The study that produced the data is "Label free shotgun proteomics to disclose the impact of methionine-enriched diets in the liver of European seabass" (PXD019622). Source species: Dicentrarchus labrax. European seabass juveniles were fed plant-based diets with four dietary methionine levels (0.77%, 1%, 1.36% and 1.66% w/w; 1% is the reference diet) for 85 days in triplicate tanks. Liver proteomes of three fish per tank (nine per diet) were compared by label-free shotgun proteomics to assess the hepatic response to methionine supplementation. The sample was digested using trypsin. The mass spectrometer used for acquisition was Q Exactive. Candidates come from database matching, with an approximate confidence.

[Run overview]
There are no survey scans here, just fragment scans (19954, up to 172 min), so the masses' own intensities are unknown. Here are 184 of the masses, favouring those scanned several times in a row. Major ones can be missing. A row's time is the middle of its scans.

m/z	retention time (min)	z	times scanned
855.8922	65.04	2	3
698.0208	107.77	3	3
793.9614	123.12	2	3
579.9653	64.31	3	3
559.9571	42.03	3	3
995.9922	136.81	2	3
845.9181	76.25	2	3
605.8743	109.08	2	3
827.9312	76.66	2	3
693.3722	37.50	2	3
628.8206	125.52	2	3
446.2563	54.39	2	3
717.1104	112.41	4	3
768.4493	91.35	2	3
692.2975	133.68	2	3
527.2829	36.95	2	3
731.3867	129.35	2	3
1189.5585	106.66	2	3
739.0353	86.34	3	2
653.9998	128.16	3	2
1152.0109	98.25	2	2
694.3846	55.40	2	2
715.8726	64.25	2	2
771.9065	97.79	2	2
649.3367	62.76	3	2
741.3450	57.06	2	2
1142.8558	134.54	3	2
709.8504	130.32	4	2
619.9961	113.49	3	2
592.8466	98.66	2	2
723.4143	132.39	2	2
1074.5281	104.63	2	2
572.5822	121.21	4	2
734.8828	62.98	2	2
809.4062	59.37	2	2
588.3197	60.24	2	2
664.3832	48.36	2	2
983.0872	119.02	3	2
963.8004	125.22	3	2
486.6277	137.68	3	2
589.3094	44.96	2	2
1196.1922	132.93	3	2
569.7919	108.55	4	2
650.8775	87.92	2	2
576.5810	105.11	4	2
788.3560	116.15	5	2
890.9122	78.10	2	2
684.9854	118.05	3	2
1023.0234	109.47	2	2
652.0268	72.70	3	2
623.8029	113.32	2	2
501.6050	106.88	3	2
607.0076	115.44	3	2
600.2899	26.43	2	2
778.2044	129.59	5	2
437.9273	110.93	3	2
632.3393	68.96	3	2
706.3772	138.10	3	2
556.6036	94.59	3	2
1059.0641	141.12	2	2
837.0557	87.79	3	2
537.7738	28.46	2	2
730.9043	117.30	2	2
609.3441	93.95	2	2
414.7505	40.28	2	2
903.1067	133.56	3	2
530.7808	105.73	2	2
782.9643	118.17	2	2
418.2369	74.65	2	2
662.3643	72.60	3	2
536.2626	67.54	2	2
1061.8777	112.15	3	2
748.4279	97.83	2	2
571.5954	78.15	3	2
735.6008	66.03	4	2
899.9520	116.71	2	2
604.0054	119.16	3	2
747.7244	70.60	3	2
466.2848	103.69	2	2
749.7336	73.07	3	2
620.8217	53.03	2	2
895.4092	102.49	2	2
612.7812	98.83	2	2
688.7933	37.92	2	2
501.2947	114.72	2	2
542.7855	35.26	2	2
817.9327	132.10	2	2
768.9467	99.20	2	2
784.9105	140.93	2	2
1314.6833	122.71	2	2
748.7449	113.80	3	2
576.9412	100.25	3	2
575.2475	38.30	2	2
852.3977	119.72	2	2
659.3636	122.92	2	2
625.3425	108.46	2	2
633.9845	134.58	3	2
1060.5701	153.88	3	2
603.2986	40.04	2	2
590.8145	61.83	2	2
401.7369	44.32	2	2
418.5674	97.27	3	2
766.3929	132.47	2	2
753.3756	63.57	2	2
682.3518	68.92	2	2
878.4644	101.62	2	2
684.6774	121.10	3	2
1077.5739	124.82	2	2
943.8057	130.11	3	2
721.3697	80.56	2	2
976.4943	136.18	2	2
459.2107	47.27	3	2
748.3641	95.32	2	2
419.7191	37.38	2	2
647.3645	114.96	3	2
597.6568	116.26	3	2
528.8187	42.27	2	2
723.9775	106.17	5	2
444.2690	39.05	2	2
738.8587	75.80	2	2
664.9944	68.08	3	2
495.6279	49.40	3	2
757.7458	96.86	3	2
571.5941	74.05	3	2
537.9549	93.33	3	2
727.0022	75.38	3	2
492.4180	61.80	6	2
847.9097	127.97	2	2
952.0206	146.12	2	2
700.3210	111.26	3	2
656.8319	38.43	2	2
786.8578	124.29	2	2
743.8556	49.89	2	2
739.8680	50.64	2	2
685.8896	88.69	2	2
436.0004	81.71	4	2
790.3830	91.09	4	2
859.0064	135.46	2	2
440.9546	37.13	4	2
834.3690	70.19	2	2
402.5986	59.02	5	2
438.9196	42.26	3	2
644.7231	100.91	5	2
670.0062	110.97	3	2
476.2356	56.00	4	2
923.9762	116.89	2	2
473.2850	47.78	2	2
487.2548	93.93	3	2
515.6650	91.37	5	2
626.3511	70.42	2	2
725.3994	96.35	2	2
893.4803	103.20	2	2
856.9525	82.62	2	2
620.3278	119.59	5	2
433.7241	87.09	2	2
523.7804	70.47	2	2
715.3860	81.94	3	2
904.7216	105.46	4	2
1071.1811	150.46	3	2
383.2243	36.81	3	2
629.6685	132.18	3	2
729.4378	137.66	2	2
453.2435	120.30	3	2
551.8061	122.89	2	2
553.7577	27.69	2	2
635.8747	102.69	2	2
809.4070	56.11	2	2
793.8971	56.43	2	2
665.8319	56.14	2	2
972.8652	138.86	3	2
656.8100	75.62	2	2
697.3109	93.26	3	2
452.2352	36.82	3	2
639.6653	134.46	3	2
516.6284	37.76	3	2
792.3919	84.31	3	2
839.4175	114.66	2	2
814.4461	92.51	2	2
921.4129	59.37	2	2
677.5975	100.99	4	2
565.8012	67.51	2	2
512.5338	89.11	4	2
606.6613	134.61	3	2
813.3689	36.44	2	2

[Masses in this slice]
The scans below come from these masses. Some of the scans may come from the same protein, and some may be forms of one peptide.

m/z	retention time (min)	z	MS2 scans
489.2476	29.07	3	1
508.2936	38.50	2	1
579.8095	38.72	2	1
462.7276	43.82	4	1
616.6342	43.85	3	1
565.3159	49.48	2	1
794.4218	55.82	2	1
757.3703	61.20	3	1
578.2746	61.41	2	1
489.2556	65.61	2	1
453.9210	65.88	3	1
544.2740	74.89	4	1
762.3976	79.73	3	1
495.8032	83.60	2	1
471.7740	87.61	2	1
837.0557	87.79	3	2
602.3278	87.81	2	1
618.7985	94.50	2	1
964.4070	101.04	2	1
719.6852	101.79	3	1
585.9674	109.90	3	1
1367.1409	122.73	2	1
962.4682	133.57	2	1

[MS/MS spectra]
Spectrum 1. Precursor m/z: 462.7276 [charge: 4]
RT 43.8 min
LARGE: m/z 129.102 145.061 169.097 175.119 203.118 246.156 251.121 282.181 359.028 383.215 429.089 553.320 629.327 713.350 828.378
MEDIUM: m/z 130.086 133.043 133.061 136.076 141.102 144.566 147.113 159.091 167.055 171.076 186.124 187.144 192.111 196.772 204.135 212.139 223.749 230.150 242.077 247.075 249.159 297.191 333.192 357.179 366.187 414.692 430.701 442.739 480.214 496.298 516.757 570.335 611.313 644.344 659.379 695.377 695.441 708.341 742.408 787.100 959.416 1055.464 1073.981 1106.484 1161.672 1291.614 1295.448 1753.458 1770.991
Peak annotations:
m/z 175.119: y1
m/z 246.156: y2
m/z 383.215: y3
m/z 192.111: y3²⁺
m/z 496.298: y4
m/z 553.320: y5
m/z 713.350: y6
m/z 357.179: y6²⁺
m/z 828.378: y7
m/z 414.692: y7²⁺
m/z 959.416: y8
m/z 480.214: y8²⁺
m/z 1106.484: y9
m/z 145.061: b2
m/z 629.327: b7
m/z 742.408: b8
m/z 366.187: y3-NH3
m/z 611.313: b7-H2O
m/z 141.102: internal PA-CO
m/z 169.097: internal PA
m/z 212.139: internal TK-H2O
m/z 230.150: internal TK
m/z 247.075: internal MD
m/z 282.181: internal PAI
m/z 297.191: internal KPA
m/z 133.043: immonium C(cam)
Candidates, best first:
1. SGSTKPAIFMDC(cam)GIHAR, 0.99

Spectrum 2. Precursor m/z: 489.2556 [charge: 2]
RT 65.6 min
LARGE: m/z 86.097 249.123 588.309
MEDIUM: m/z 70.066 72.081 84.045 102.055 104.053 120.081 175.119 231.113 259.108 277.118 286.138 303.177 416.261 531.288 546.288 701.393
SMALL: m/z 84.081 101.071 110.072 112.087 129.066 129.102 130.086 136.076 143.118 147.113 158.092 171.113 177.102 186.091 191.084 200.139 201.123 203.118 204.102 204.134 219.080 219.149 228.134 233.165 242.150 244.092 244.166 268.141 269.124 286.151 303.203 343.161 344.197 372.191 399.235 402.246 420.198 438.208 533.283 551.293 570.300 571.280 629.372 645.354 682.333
Peak annotations:
m/z 175.119: y1
m/z 303.177: y2
m/z 416.261: y3
m/z 531.288: y4
m/z 588.309: y5
m/z 701.393: y6
m/z 277.118: b2
m/z 158.092: y1-NH3
m/z 286.151: y2-NH3
m/z 399.235: y3-NH3
m/z 570.300: y5-H2O
m/z 571.280: y5-NH3
m/z 259.108: b2-H2O
m/z 372.191: b3-H2O
m/z 102.055: a1
m/z 249.123: a2
m/z 143.118: internal LG-CO
m/z 171.113: internal LG
m/z 242.150: internal LQ
m/z 286.138: internal LGD
m/z 84.045: immonium E-H2O
m/z 86.097: immonium L/I
m/z 101.071: immonium Q
m/z 112.087: immonium R-NH3
m/z 120.081: immonium F
Candidates, best first:
1. EFLGDLQR, 0.99

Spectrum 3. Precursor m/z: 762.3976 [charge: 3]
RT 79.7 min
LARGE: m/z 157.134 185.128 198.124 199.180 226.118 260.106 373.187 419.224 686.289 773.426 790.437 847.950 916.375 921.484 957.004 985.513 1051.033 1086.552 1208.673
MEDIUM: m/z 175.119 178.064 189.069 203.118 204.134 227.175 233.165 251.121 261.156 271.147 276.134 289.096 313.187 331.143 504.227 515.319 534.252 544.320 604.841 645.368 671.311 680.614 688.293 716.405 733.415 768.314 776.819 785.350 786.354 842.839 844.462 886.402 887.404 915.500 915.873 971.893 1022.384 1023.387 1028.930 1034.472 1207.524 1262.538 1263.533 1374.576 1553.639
Peak annotations:
m/z 175.119: y1
m/z 544.320: y5
m/z 645.368: y6
m/z 716.405: y7
m/z 773.426: y8
m/z 844.462: y9
m/z 915.500: y10
m/z 1208.673: y13
m/z 604.841: y13²⁺
m/z 733.415: y15²⁺
m/z 790.437: y16²⁺
m/z 847.950: y17²⁺
m/z 921.484: y18²⁺
m/z 957.004: y19²⁺
m/z 985.513: y20²⁺
m/z 1051.033: y21²⁺
m/z 1086.552: y22²⁺
m/z 185.128: b2
m/z 373.187: b4
m/z 157.134: a2
m/z 189.069: internal MG
m/z 260.106: internal AMG
m/z 276.134: internal GAF
m/z 313.187: internal LAQ
m/z 331.143: internal AMGA
Candidates, best first:
1. IAMGAFDNTRPPVAAGATGLAQR, 0.99

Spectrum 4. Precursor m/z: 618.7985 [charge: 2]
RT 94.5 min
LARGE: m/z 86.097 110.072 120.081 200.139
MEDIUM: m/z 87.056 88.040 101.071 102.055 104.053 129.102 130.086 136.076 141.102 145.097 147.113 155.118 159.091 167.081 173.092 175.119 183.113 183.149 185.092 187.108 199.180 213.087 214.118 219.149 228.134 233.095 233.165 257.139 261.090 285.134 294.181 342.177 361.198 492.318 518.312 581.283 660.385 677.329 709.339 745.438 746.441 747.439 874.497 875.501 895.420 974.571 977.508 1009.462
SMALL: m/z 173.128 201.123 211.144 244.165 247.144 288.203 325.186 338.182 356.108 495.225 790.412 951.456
Peak annotations:
m/z 175.119: y1
m/z 338.182: y2
m/z 581.283: y4
m/z 709.339: y5
m/z 895.420: y6
m/z 1009.462: y7
m/z 228.134: b2
m/z 342.177: b3
m/z 87.056: a1
m/z 200.139: a2
m/z 86.097: immonium L/I
m/z 101.071: immonium Q
m/z 136.076: immonium Y
m/z 159.091: immonium W
Candidates, best first:
1. NINWQGWYR, 0.99

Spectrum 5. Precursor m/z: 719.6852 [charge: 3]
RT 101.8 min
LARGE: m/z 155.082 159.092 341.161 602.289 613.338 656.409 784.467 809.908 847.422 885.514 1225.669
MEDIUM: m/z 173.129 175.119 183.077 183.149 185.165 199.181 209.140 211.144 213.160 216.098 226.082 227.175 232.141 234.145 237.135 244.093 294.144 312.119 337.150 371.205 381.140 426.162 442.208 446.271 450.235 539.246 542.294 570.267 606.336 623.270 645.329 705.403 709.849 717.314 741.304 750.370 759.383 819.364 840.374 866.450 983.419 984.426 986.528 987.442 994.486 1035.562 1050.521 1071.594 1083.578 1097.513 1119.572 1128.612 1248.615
Peak annotations:
m/z 234.145: y2
m/z 371.205: y3
m/z 645.329: y10²⁺
m/z 709.849: y11²⁺
m/z 759.383: y12²⁺
m/z 809.908: y13²⁺
m/z 866.450: y14²⁺
m/z 183.077: b2
m/z 312.119: b3
m/z 426.162: b4
m/z 539.246: b5
m/z 623.270: b6-NH3
m/z 155.082: a2
Candidates, best first:
1. (pyro)-QAENLTVEYDRLLEEHSK, 0.99
Likely co-fragmented peptide: LVPGWTQPITIGR (2+, m/z 719.41): y1 175.119, b2 213.160, y2 232.141, y4 446.271, y6 656.409, y7 784.467, y8 885.514, y9 1071.594, y10 1128.612, y11 1225.669

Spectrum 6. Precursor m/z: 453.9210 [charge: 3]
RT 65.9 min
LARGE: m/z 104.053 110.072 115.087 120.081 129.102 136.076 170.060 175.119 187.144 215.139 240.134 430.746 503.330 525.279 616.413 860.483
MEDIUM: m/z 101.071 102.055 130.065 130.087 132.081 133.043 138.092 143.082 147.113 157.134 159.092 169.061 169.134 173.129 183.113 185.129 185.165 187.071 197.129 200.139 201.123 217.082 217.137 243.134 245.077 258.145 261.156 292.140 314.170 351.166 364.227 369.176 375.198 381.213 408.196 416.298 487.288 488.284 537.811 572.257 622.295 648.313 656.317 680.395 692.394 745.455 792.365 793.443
Peak annotations:
m/z 175.119: y1
m/z 416.298: y3
m/z 503.330: y4
m/z 616.413: y5
m/z 745.455: y6
m/z 860.483: y7
m/z 430.746: y7²⁺
m/z 487.288: y8²⁺
m/z 537.811: y9²⁺
m/z 187.071: b2
m/z 200.139: y3-NH3²⁺
m/z 364.227: y6-H2O²⁺
m/z 169.061: b2-H2O
m/z 369.176: b4-H2O
m/z 102.055: a1
m/z 258.145: a3
Candidates, best first:
1. EGVTIDELSLKR, 0.99

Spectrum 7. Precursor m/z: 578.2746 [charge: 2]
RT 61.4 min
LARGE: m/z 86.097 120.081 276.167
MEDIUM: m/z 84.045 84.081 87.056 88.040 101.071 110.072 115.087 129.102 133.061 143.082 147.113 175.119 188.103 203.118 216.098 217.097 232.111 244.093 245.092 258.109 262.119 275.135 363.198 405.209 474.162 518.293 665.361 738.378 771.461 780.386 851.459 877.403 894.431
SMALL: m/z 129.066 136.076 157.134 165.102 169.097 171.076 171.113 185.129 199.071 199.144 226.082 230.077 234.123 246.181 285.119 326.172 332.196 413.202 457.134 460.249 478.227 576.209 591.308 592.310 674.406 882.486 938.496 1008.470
Peak annotations:
m/z 175.119: y1
m/z 276.167: y2
m/z 405.209: y3
m/z 518.293: y4
m/z 665.361: y5
m/z 780.386: y6
m/z 894.431: y7
m/z 1008.470: y8
m/z 262.119: b2
m/z 877.403: y7-NH3
m/z 245.092: b2-NH3
m/z 474.162: b4-NH3
m/z 234.123: a2
m/z 230.077: internal ND
m/z 84.045: immonium E-H2O
m/z 86.097: immonium L/I
m/z 87.056: immonium N
m/z 88.040: immonium D
m/z 120.081: immonium F
Candidates, best first:
1. FNNDFIETR, 0.99

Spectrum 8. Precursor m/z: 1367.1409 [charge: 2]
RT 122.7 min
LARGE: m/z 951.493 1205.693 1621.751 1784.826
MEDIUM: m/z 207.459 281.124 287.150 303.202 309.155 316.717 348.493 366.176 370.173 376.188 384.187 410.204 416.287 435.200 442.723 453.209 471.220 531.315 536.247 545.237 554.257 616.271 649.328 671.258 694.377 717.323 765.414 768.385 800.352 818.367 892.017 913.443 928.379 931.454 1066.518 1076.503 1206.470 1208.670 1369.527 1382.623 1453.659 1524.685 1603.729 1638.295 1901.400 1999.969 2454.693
Peak annotations:
m/z 303.202: y3
m/z 416.287: y4
m/z 531.315: y5
m/z 694.377: y6
m/z 765.414: y7
m/z 951.493: y8
m/z 1066.518: y9
m/z 1382.623: y13
m/z 1453.659: y14
m/z 1524.685: y15
m/z 1621.751: y16
m/z 1784.826: y17
m/z 1603.729: y16-H2O
m/z 545.237: b6-H2O
m/z 616.271: b7-H2O
m/z 717.323: b8-H2O
m/z 818.367: b9-H2O
m/z 931.454: b10-H2O
Candidates, best first:
1. YTSGPGATTIYPAAGGSDDWAYDLGVK, 0.90

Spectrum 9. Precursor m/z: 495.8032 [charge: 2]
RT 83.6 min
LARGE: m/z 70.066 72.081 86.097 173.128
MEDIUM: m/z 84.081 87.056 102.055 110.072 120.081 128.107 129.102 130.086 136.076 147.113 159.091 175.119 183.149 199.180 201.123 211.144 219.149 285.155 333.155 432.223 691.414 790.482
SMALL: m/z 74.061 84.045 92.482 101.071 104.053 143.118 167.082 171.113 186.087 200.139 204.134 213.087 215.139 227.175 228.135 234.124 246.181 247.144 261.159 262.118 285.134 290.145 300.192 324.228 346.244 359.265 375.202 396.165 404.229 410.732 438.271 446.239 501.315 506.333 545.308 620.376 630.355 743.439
Peak annotations:
m/z 147.113: y1
m/z 246.181: y2
m/z 359.265: y3
m/z 506.333: y4
m/z 620.376: y5
m/z 691.414: y6
m/z 790.482: y7
m/z 201.123: b2
m/z 300.192: b3
m/z 129.102: y1-H2O
m/z 130.086: y1-NH3
m/z 173.128: a2
m/z 143.118: internal VA-CO
m/z 171.113: internal VA
m/z 186.087: internal AN
m/z 234.124: internal NF-CO
m/z 261.159: internal FI
m/z 262.118: internal NF
m/z 285.155: internal VAN
m/z 333.155: internal ANF
m/z 375.202: internal NFI
m/z 432.223: internal VANF
m/z 446.239: internal ANFI
m/z 72.081: immonium V
m/z 84.081: immonium K-NH3
m/z 86.097: immonium L/I
m/z 87.056: immonium N
m/z 120.081: immonium F
Candidates, best first:
1. SLVANFIVK, 0.50
2. SIVANFIVK, 0.50
Mass alone cannot separate the I and L versions.

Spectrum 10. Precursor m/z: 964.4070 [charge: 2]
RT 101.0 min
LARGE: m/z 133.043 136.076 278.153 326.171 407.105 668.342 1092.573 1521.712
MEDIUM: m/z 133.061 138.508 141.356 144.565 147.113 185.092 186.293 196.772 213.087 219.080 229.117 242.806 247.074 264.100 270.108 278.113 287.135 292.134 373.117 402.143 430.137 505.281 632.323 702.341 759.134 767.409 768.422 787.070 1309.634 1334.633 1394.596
Peak annotations:
m/z 147.113: y1
m/z 278.153: y2
m/z 505.281: y4
m/z 668.342: y5
m/z 767.409: y6
m/z 1092.573: y9
m/z 1309.634: y11
m/z 1521.712: y13
m/z 247.074: b2
m/z 407.105: b3
m/z 219.080: a2
m/z 185.092: internal PD-CO
m/z 213.087: internal PD
m/z 229.117: internal EV
m/z 270.108: internal PDG
m/z 278.113: internal YN
m/z 326.171: internal PEV
m/z 373.117: internal DC(cam)P
m/z 430.137: internal C(cam)PDG
m/z 702.341: internal PEVVYN
m/z 133.043: immonium C(cam)
m/z 136.076: immonium Y
Candidates, best first:
1. MDC(cam)PDGC(cam)PEVVYNIMK, 0.99

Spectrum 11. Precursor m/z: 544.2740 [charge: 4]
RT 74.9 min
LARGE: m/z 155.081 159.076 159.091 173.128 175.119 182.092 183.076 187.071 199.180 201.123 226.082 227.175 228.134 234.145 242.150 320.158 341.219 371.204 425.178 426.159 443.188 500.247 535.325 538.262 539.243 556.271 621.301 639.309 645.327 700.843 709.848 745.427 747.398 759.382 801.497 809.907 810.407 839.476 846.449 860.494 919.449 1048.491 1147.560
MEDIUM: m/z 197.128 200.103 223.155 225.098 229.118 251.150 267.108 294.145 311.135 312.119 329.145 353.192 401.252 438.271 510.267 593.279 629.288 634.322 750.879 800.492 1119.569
Relative to scan 5, the neutral mass is about 17.03 Da heavier. The peaks in common include scan 5's y2, y3, y10²⁺, y11²⁺, y12²⁺ and y13²⁺. Shifted by that mass: that scan's b3 to 329.145, b4 to 443.188, b5 to 556.271.
Peak annotations:
m/z 234.145: y2
m/z 371.204: y3
m/z 500.247: y4
m/z 629.288: y5
m/z 645.327: y10²⁺
m/z 709.848: y11²⁺
m/z 759.382: y12²⁺
m/z 809.907: y13²⁺
m/z 200.103: b2
m/z 329.145: b3
m/z 443.188: b4
m/z 556.271: b5
m/z 1048.491: b9
m/z 353.192: y3-H2O
m/z 700.843: y11-H2O²⁺
m/z 182.092: b2-H2O
m/z 183.076: b2-NH3
m/z 311.135: b3-H2O
m/z 312.119: b3-NH3
m/z 425.178: b4-H2O
m/z 426.159: b4-NH3
m/z 538.262: b5-H2O
m/z 539.243: b5-NH3
m/z 639.309: b6-H2O
m/z 173.128: internal TV-CO
m/z 199.180: internal LL-CO
m/z 201.123: internal TV
m/z 225.098: internal HS
m/z 227.175: internal LL
m/z 228.134: internal NL
m/z 229.118: internal VE
m/z 267.108: internal EH
m/z 810.407: y13²⁺+i
Candidates, best first:
1. QAENLTVEYDRLLEEHSK, 0.99

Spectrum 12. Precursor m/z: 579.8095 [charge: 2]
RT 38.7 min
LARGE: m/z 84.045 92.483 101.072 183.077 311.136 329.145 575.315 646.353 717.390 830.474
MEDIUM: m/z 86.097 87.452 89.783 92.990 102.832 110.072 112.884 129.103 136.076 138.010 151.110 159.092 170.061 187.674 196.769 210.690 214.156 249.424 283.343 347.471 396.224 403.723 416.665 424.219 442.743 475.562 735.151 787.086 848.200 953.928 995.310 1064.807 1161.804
Peak annotations:
m/z 575.315: y5
m/z 646.353: y6
m/z 717.390: y7
m/z 830.474: y8
m/z 329.145: b3
m/z 183.077: b2-H2O
m/z 311.136: b3-H2O
m/z 424.219: b4-H2O
m/z 84.045: immonium E-H2O
m/z 86.097: immonium L/I
m/z 101.072: immonium Q
Candidates, best first:
1. EAQIAAGTLER, 0.90

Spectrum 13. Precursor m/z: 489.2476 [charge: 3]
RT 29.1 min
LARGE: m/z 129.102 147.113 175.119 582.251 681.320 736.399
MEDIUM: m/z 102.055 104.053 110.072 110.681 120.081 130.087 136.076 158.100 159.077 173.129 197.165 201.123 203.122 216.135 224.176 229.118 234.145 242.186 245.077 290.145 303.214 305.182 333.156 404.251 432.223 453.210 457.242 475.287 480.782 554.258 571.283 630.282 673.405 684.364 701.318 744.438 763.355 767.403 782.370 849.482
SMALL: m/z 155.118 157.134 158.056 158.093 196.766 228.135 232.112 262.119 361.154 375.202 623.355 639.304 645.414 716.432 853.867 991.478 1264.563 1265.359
Peak annotations:
m/z 175.119: y1
m/z 290.145: y2
m/z 453.210: y3
m/z 582.251: y4
m/z 681.320: y5
m/z 782.370: y6
m/z 457.242: b4
m/z 571.283: b5
m/z 684.364: b6
m/z 158.093: y1-NH3
m/z 991.478: y8-H2O
m/z 554.258: b5-NH3
m/z 767.403: b7-H2O
m/z 102.055: immonium E
m/z 136.076: immonium Y
Candidates, best first:
1. KQAENLTVEYDR, 0.99

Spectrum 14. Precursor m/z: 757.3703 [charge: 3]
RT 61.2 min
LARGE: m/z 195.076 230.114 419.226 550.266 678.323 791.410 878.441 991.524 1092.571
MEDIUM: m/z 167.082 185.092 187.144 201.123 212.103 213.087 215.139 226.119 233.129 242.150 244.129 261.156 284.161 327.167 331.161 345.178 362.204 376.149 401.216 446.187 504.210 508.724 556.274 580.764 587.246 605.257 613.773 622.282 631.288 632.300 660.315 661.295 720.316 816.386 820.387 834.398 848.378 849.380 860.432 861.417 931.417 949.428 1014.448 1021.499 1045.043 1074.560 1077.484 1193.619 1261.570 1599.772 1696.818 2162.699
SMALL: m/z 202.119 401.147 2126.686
Peak annotations:
m/z 261.156: y2
m/z 362.204: y3
m/z 419.226: y4
m/z 550.266: y5
m/z 678.323: y6
m/z 791.410: y7
m/z 878.441: y8
m/z 991.524: y9
m/z 1092.571: y10
m/z 1193.619: y11
m/z 1599.772: y14
m/z 1696.818: y15
m/z 230.114: b2
m/z 331.161: b3
m/z 446.187: b4
m/z 834.398: b7
m/z 949.428: b8
m/z 1077.484: b9
m/z 244.129: y2-NH3
m/z 345.178: y3-NH3
m/z 401.216: y4-H2O
m/z 660.315: y6-H2O
m/z 661.295: y6-NH3
m/z 860.432: y8-H2O
m/z 861.417: y8-NH3
m/z 1074.560: y10-H2O
m/z 212.103: b2-H2O
m/z 213.087: b2-NH3
m/z 556.274: b5-H2O
m/z 327.167: b6-H2O²⁺
m/z 816.386: b7-H2O
m/z 931.417: b8-H2O
m/z 580.764: b10-H2O²⁺
m/z 1261.570: b11-H2O
m/z 631.288: b11-H2O²⁺
m/z 202.119: a2
m/z 187.144: internal TI-CO
m/z 201.123: internal IS
m/z 215.139: internal TI
m/z 242.150: internal LQ
m/z 376.149: internal PYD
m/z 504.210: internal PYDQ
m/z 605.257: internal PYDQT
Candidates, best first:
1. TQTDKPYDQTTISLQMGTNK, 0.99

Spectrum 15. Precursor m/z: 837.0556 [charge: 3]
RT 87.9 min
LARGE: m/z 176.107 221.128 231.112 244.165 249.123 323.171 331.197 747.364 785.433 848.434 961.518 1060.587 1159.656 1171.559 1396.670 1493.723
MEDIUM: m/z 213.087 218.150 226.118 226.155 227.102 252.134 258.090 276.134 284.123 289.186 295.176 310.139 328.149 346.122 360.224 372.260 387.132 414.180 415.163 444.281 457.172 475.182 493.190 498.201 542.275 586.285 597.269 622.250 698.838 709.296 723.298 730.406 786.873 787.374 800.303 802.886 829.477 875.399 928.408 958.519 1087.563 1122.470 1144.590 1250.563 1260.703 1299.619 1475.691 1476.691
Peak annotations: no ion series assigned
Candidates, best first: not identified
Part of the spectrum fits: MGPETVVLTSTDLPSK (2+, m/z 837.94): y3 331.197, b4 415.163, y4 444.281, y8 848.434, y9 961.518, y10 1060.587, y11 1159.656, y12 1260.703

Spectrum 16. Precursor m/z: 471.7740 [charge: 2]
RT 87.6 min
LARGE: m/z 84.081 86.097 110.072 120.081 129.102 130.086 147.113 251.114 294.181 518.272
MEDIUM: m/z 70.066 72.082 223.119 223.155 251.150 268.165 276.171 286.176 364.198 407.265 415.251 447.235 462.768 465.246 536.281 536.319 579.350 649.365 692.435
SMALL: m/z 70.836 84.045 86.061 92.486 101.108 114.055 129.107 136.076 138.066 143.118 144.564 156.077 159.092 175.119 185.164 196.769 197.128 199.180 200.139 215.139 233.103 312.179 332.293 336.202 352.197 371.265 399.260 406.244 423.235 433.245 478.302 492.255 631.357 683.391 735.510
Peak annotations:
m/z 147.113: y1
m/z 294.181: y2
m/z 407.265: y3
m/z 478.302: y4
m/z 579.350: y5
m/z 692.435: y6
m/z 415.251: y7²⁺
m/z 114.055: b1
m/z 251.114: b2
m/z 364.198: b3
m/z 465.246: b4
m/z 536.281: b5
m/z 649.365: b6
m/z 129.102: y1-H2O
m/z 130.086: y1-NH3
m/z 276.171: y2-H2O
m/z 406.244: y7-H2O²⁺
m/z 233.103: b2-H2O
m/z 447.235: b4-H2O
m/z 518.272: b5-H2O
m/z 631.357: b6-H2O
m/z 86.061: a1
m/z 223.119: a2
m/z 336.202: a3
m/z 462.768: parent-H2O²⁺
m/z 197.128: internal LT-H2O
m/z 215.139: internal LT
m/z 223.155: internal HL-CO
m/z 251.150: internal HL
m/z 268.165: internal LTA-H2O
m/z 286.176: internal LTA
m/z 352.197: internal HLT
m/z 399.260: internal LTAL
m/z 423.235: internal HLTA
m/z 433.245: internal TALF
m/z 84.081: immonium K-NH3
m/z 86.097: immonium L/I
m/z 101.108: immonium K
m/z 110.072: immonium H
m/z 120.081: immonium F
Candidates, best first:
1. (ac)-AHLTALFK, 0.99

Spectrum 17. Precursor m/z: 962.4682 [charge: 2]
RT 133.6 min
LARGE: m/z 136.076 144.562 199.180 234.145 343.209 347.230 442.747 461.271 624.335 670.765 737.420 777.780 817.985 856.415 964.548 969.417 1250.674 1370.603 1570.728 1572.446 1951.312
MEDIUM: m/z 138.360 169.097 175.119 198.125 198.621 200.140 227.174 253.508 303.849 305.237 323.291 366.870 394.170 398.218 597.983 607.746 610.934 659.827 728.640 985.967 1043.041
Peak annotations:
m/z 234.145: y2
m/z 347.230: y3
m/z 461.271: y4
m/z 624.335: y5
m/z 737.420: y6
m/z 964.548: y8
m/z 227.174: b2
m/z 199.180: a2
m/z 136.076: immonium Y
Candidates, best first:
1. LLQDDDEMNILYNLSK, 0.90

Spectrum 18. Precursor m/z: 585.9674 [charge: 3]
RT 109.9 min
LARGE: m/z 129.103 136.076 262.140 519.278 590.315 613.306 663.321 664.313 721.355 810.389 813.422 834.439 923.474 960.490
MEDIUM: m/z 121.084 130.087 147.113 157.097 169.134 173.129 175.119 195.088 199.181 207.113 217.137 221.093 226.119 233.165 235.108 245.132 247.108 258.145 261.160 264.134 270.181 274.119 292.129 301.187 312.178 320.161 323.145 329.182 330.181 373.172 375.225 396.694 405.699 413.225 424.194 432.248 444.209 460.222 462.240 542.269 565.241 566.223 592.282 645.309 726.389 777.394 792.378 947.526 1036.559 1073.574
Peak annotations: no ion series assigned
Candidates, best first: no reliable match

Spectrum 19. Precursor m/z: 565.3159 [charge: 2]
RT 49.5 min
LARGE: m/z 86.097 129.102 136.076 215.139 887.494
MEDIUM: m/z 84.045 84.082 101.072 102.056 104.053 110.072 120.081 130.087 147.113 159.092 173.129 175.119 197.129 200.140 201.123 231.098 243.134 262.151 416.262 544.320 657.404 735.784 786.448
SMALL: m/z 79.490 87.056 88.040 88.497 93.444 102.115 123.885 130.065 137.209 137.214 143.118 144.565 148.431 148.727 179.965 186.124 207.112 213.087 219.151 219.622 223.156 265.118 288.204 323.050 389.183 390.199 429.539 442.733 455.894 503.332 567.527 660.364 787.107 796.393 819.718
Peak annotations:
m/z 175.119: y1
m/z 288.204: y2
m/z 416.262: y3
m/z 544.320: y4
m/z 657.404: y5
m/z 786.448: y6
m/z 887.494: y7
m/z 243.134: b2
m/z 215.139: a2
m/z 213.087: internal ET-H2O
m/z 231.098: internal ET
m/z 84.045: immonium E-H2O
m/z 86.097: immonium L/I
m/z 101.072: immonium Q
m/z 102.056: immonium E
Candidates, best first:
1. IETELQQIR, 0.99

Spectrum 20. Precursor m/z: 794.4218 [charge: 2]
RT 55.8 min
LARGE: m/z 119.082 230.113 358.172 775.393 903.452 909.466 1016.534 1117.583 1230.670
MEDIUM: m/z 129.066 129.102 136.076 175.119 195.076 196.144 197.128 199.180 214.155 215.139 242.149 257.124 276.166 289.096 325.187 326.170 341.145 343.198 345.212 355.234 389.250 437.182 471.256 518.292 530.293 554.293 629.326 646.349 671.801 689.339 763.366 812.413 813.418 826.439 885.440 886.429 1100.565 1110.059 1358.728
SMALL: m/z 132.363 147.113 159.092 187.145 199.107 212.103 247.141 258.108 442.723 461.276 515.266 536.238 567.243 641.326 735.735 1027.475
Peak annotations:
m/z 175.119: y1
m/z 276.166: y2
m/z 389.250: y3
m/z 518.292: y4
m/z 646.349: y5
m/z 775.393: y6
m/z 903.452: y7
m/z 1016.534: y8
m/z 1117.583: y9
m/z 1230.670: y10
m/z 1358.728: y11
m/z 230.113: b2
m/z 358.172: b3
m/z 471.256: b4
m/z 629.326: y5-NH3
m/z 885.440: y7-H2O
m/z 886.429: y7-NH3
m/z 1100.565: y9-NH3
m/z 212.103: b2-H2O
m/z 341.145: b3-NH3
m/z 554.293: b5-H2O
m/z 187.145: internal IT-CO
m/z 197.128: internal IT-H2O
m/z 214.155: internal QI-CO
m/z 215.139: internal IT
m/z 242.149: internal QI
m/z 257.124: internal QQ
m/z 258.108: internal QE
m/z 325.187: internal QIT-H2O
m/z 343.198: internal QIT
Candidates, best first:
1. TQQITLQEQEITR, 0.99
Likely co-fragmented peptide: LLQC(cam)YPPPEDGAVK (2+, m/z 793.90): y1 147.113, b3 355.234, b4 515.266, y8 812.413, y9 909.466

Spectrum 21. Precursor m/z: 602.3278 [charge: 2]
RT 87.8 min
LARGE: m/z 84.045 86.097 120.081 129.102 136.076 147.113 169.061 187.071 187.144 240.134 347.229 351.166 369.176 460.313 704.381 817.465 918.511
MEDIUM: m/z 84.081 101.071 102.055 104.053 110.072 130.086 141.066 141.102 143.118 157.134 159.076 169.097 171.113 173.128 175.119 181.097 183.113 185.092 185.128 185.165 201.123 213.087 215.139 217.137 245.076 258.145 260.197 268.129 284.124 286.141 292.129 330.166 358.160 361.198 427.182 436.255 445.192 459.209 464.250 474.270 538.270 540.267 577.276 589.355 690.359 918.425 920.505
Relative to scan 6, the neutral mass is about 156.10 Da lighter. The peaks in common include that scan's b2. Moved by the same mass: scan 6's y3 to 260.197 (y2 here), y4 to 347.229 (y3 here), y5 to 460.313 (y4 here), y6 to 589.355 (y5 here), y7 to 704.381 (y6 here).
Peak annotations:
m/z 147.113: y1
m/z 260.197: y2
m/z 347.229: y3
m/z 460.313: y4
m/z 589.355: y5
m/z 704.381: y6
m/z 817.465: y7
m/z 918.511: y8
m/z 187.071: b2
m/z 286.141: b3
m/z 129.102: y1-H2O
m/z 130.086: y1-NH3
m/z 169.061: b2-H2O
m/z 268.129: b3-H2O
m/z 369.176: b4-H2O
m/z 102.055: a1
m/z 159.076: a2
m/z 258.145: a3
m/z 173.128: internal VT-CO
m/z 183.113: internal VT-H2O
m/z 187.144: internal TI-CO
m/z 201.123: internal VT
m/z 215.139: internal TI
m/z 245.076: internal DE
m/z 330.166: internal TID
m/z 358.160: internal IDE
m/z 445.192: internal DELS
m/z 459.209: internal TIDE
m/z 84.045: immonium E-H2O
m/z 84.081: immonium K-NH3
m/z 86.097: immonium L/I
Candidates, best first:
1. EGVTIDELSLK, 0.99

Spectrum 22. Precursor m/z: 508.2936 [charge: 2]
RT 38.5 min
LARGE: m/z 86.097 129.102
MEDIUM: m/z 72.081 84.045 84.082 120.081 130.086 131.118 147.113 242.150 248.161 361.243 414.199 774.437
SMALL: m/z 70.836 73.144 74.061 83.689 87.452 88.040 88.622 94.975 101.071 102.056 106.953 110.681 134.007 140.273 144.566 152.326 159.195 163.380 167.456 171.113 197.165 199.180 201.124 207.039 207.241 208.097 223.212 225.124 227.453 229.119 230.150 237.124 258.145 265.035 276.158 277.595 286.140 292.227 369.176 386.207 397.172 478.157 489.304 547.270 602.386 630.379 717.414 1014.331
Peak annotations:
m/z 147.113: y1
m/z 248.161: y2
m/z 361.243: y3
m/z 489.304: y4
m/z 602.386: y5
m/z 717.414: y6
m/z 774.437: y7
m/z 242.150: b2
m/z 414.199: b4
m/z 129.102: y1-H2O
m/z 130.086: y1-NH3
m/z 230.150: y2-H2O
m/z 225.124: b2-NH3
m/z 397.172: b4-NH3
m/z 201.124: internal DL-CO
m/z 229.119: internal DL
m/z 286.140: internal GDL
m/z 74.061: immonium T
m/z 84.045: immonium Q-NH3
m/z 84.082: immonium K-NH3
m/z 86.097: immonium L/I
m/z 88.040: immonium D
m/z 101.071: immonium Q
Candidates, best first:
1. IQGDLQITK, 0.99

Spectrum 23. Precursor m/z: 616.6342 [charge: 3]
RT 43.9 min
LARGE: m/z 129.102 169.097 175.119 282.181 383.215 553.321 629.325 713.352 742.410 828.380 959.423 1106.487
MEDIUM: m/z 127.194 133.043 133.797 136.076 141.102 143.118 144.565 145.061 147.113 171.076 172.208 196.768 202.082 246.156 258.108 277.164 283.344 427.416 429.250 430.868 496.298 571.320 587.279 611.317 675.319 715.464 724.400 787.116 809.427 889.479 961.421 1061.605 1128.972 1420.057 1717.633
Same neutral mass as scan 1, at another charge and at about the same time. Recurring here: that scan's y2, y3, y4, y5, y6, y7, y8 and y9.
Peak annotations:
m/z 175.119: y1
m/z 246.156: y2
m/z 383.215: y3
m/z 496.298: y4
m/z 553.321: y5
m/z 277.164: y5²⁺
m/z 713.352: y6
m/z 828.380: y7
m/z 959.423: y8
m/z 1106.487: y9
m/z 145.061: b2
m/z 629.325: b7
m/z 742.410: b8
m/z 889.479: b9
m/z 611.317: b7-H2O
m/z 724.400: b8-H2O
m/z 141.102: internal PA-CO
m/z 169.097: internal PA
m/z 282.181: internal PAI
m/z 429.250: internal PAIF
m/z 675.319: internal PAIFMD
m/z 133.043: immonium C(cam)
Candidates, best first:
1. SGSTKPAIFMDC(cam)GIHAR, 0.99

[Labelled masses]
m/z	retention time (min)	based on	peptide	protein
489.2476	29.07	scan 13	KQAENLTVEYDR	bcap31
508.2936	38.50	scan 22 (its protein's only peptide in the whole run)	IQGDLQITK	Galectin (A0A8P4G8K9) (rests on one peptide)
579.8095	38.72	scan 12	EAQIAAGTLER	NADH dehydrogenase [ubiquinone] 1 beta subcomplex subunit 4 (A0A8P4GJ16)
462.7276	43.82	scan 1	SGSTKPAIFMDC(cam)GIHAR	Carboxypeptidase B1 (tissue) (A0A8C4EG06)
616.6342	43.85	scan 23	SGSTKPAIFMDC(cam)GIHAR	Carboxypeptidase B1 (tissue) (A0A8C4EG06)
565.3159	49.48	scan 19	IETELQQIR	pds5a
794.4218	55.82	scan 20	TQQITLQEQEITR	Flotillin (A0A8C4DMV7)
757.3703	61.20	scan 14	TQTDKPYDQTTISLQMGTNK	Calponin (A0A8P4KNC0)
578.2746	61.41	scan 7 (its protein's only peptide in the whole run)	FNNDFIETR	snx7 (rests on one peptide)
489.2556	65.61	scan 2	EFLGDLQR	Septin (A0A8P4KTQ7)
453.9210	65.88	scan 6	EGVTIDELSLKR	lrpprc
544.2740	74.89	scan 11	QAENLTVEYDRLLEEHSK	bcap31
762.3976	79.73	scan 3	IAMGAFDNTRPPVAAGATGLAQR	Medium-chain specific acyl-CoA dehydrogenase, mitochondrial (A0A8C4IVG0)
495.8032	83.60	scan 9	SLVANFIVK (I or L uncertain)	pds5a
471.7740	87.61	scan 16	(ac)-AHLTALFK	cndp2
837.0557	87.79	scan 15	not assigned	-
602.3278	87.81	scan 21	EGVTIDELSLK	lrpprc
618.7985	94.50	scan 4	NINWQGWYR	Uromodulin (A0A8C4F6B3)
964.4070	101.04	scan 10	MDC(cam)PDGC(cam)PEVVYNIMK	Tyrosine-protein kinase (A0A8C4FGR1)
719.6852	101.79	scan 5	(pyro)-QAENLTVEYDRLLEEHSK	bcap31
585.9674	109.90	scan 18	not assigned	-
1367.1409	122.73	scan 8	YTSGPGATTIYPAAGGSDDWAYDLGVK	Carboxypeptidase B1 (tissue) (A0A8C4EG06)
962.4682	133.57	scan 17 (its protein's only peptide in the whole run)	LLQDDDEMNILYNLSK	pde1cb (rests on one peptide)

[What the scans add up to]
- Scans 1, 8 and 23: 2 peptides of Carboxypeptidase B1 (tissue) (A0A8C4EG06). These scans cover residues 194-210 and 378-404 of its 449 residues.
- Scans 5, 11 and 13: 2 peptides of Endoplasmic reticulum transmembrane protein (bcap31, A0A8P4G088). These scans cover residues 214-232 of its 242 residues.
- Scans 6 and 21: 2 peptides of Leucine rich pentatricopeptide repeat containing (lrpprc, A0A8C4NXJ6). These scans cover residues 1350-1361 of its 1396 residues.
- Scans 9 and 19: 2 peptides of PDS5 cohesin associated factor A (pds5a, A0A8C4ITN1). These scans cover residues 701-709 and 789-797 of its 1394 residues.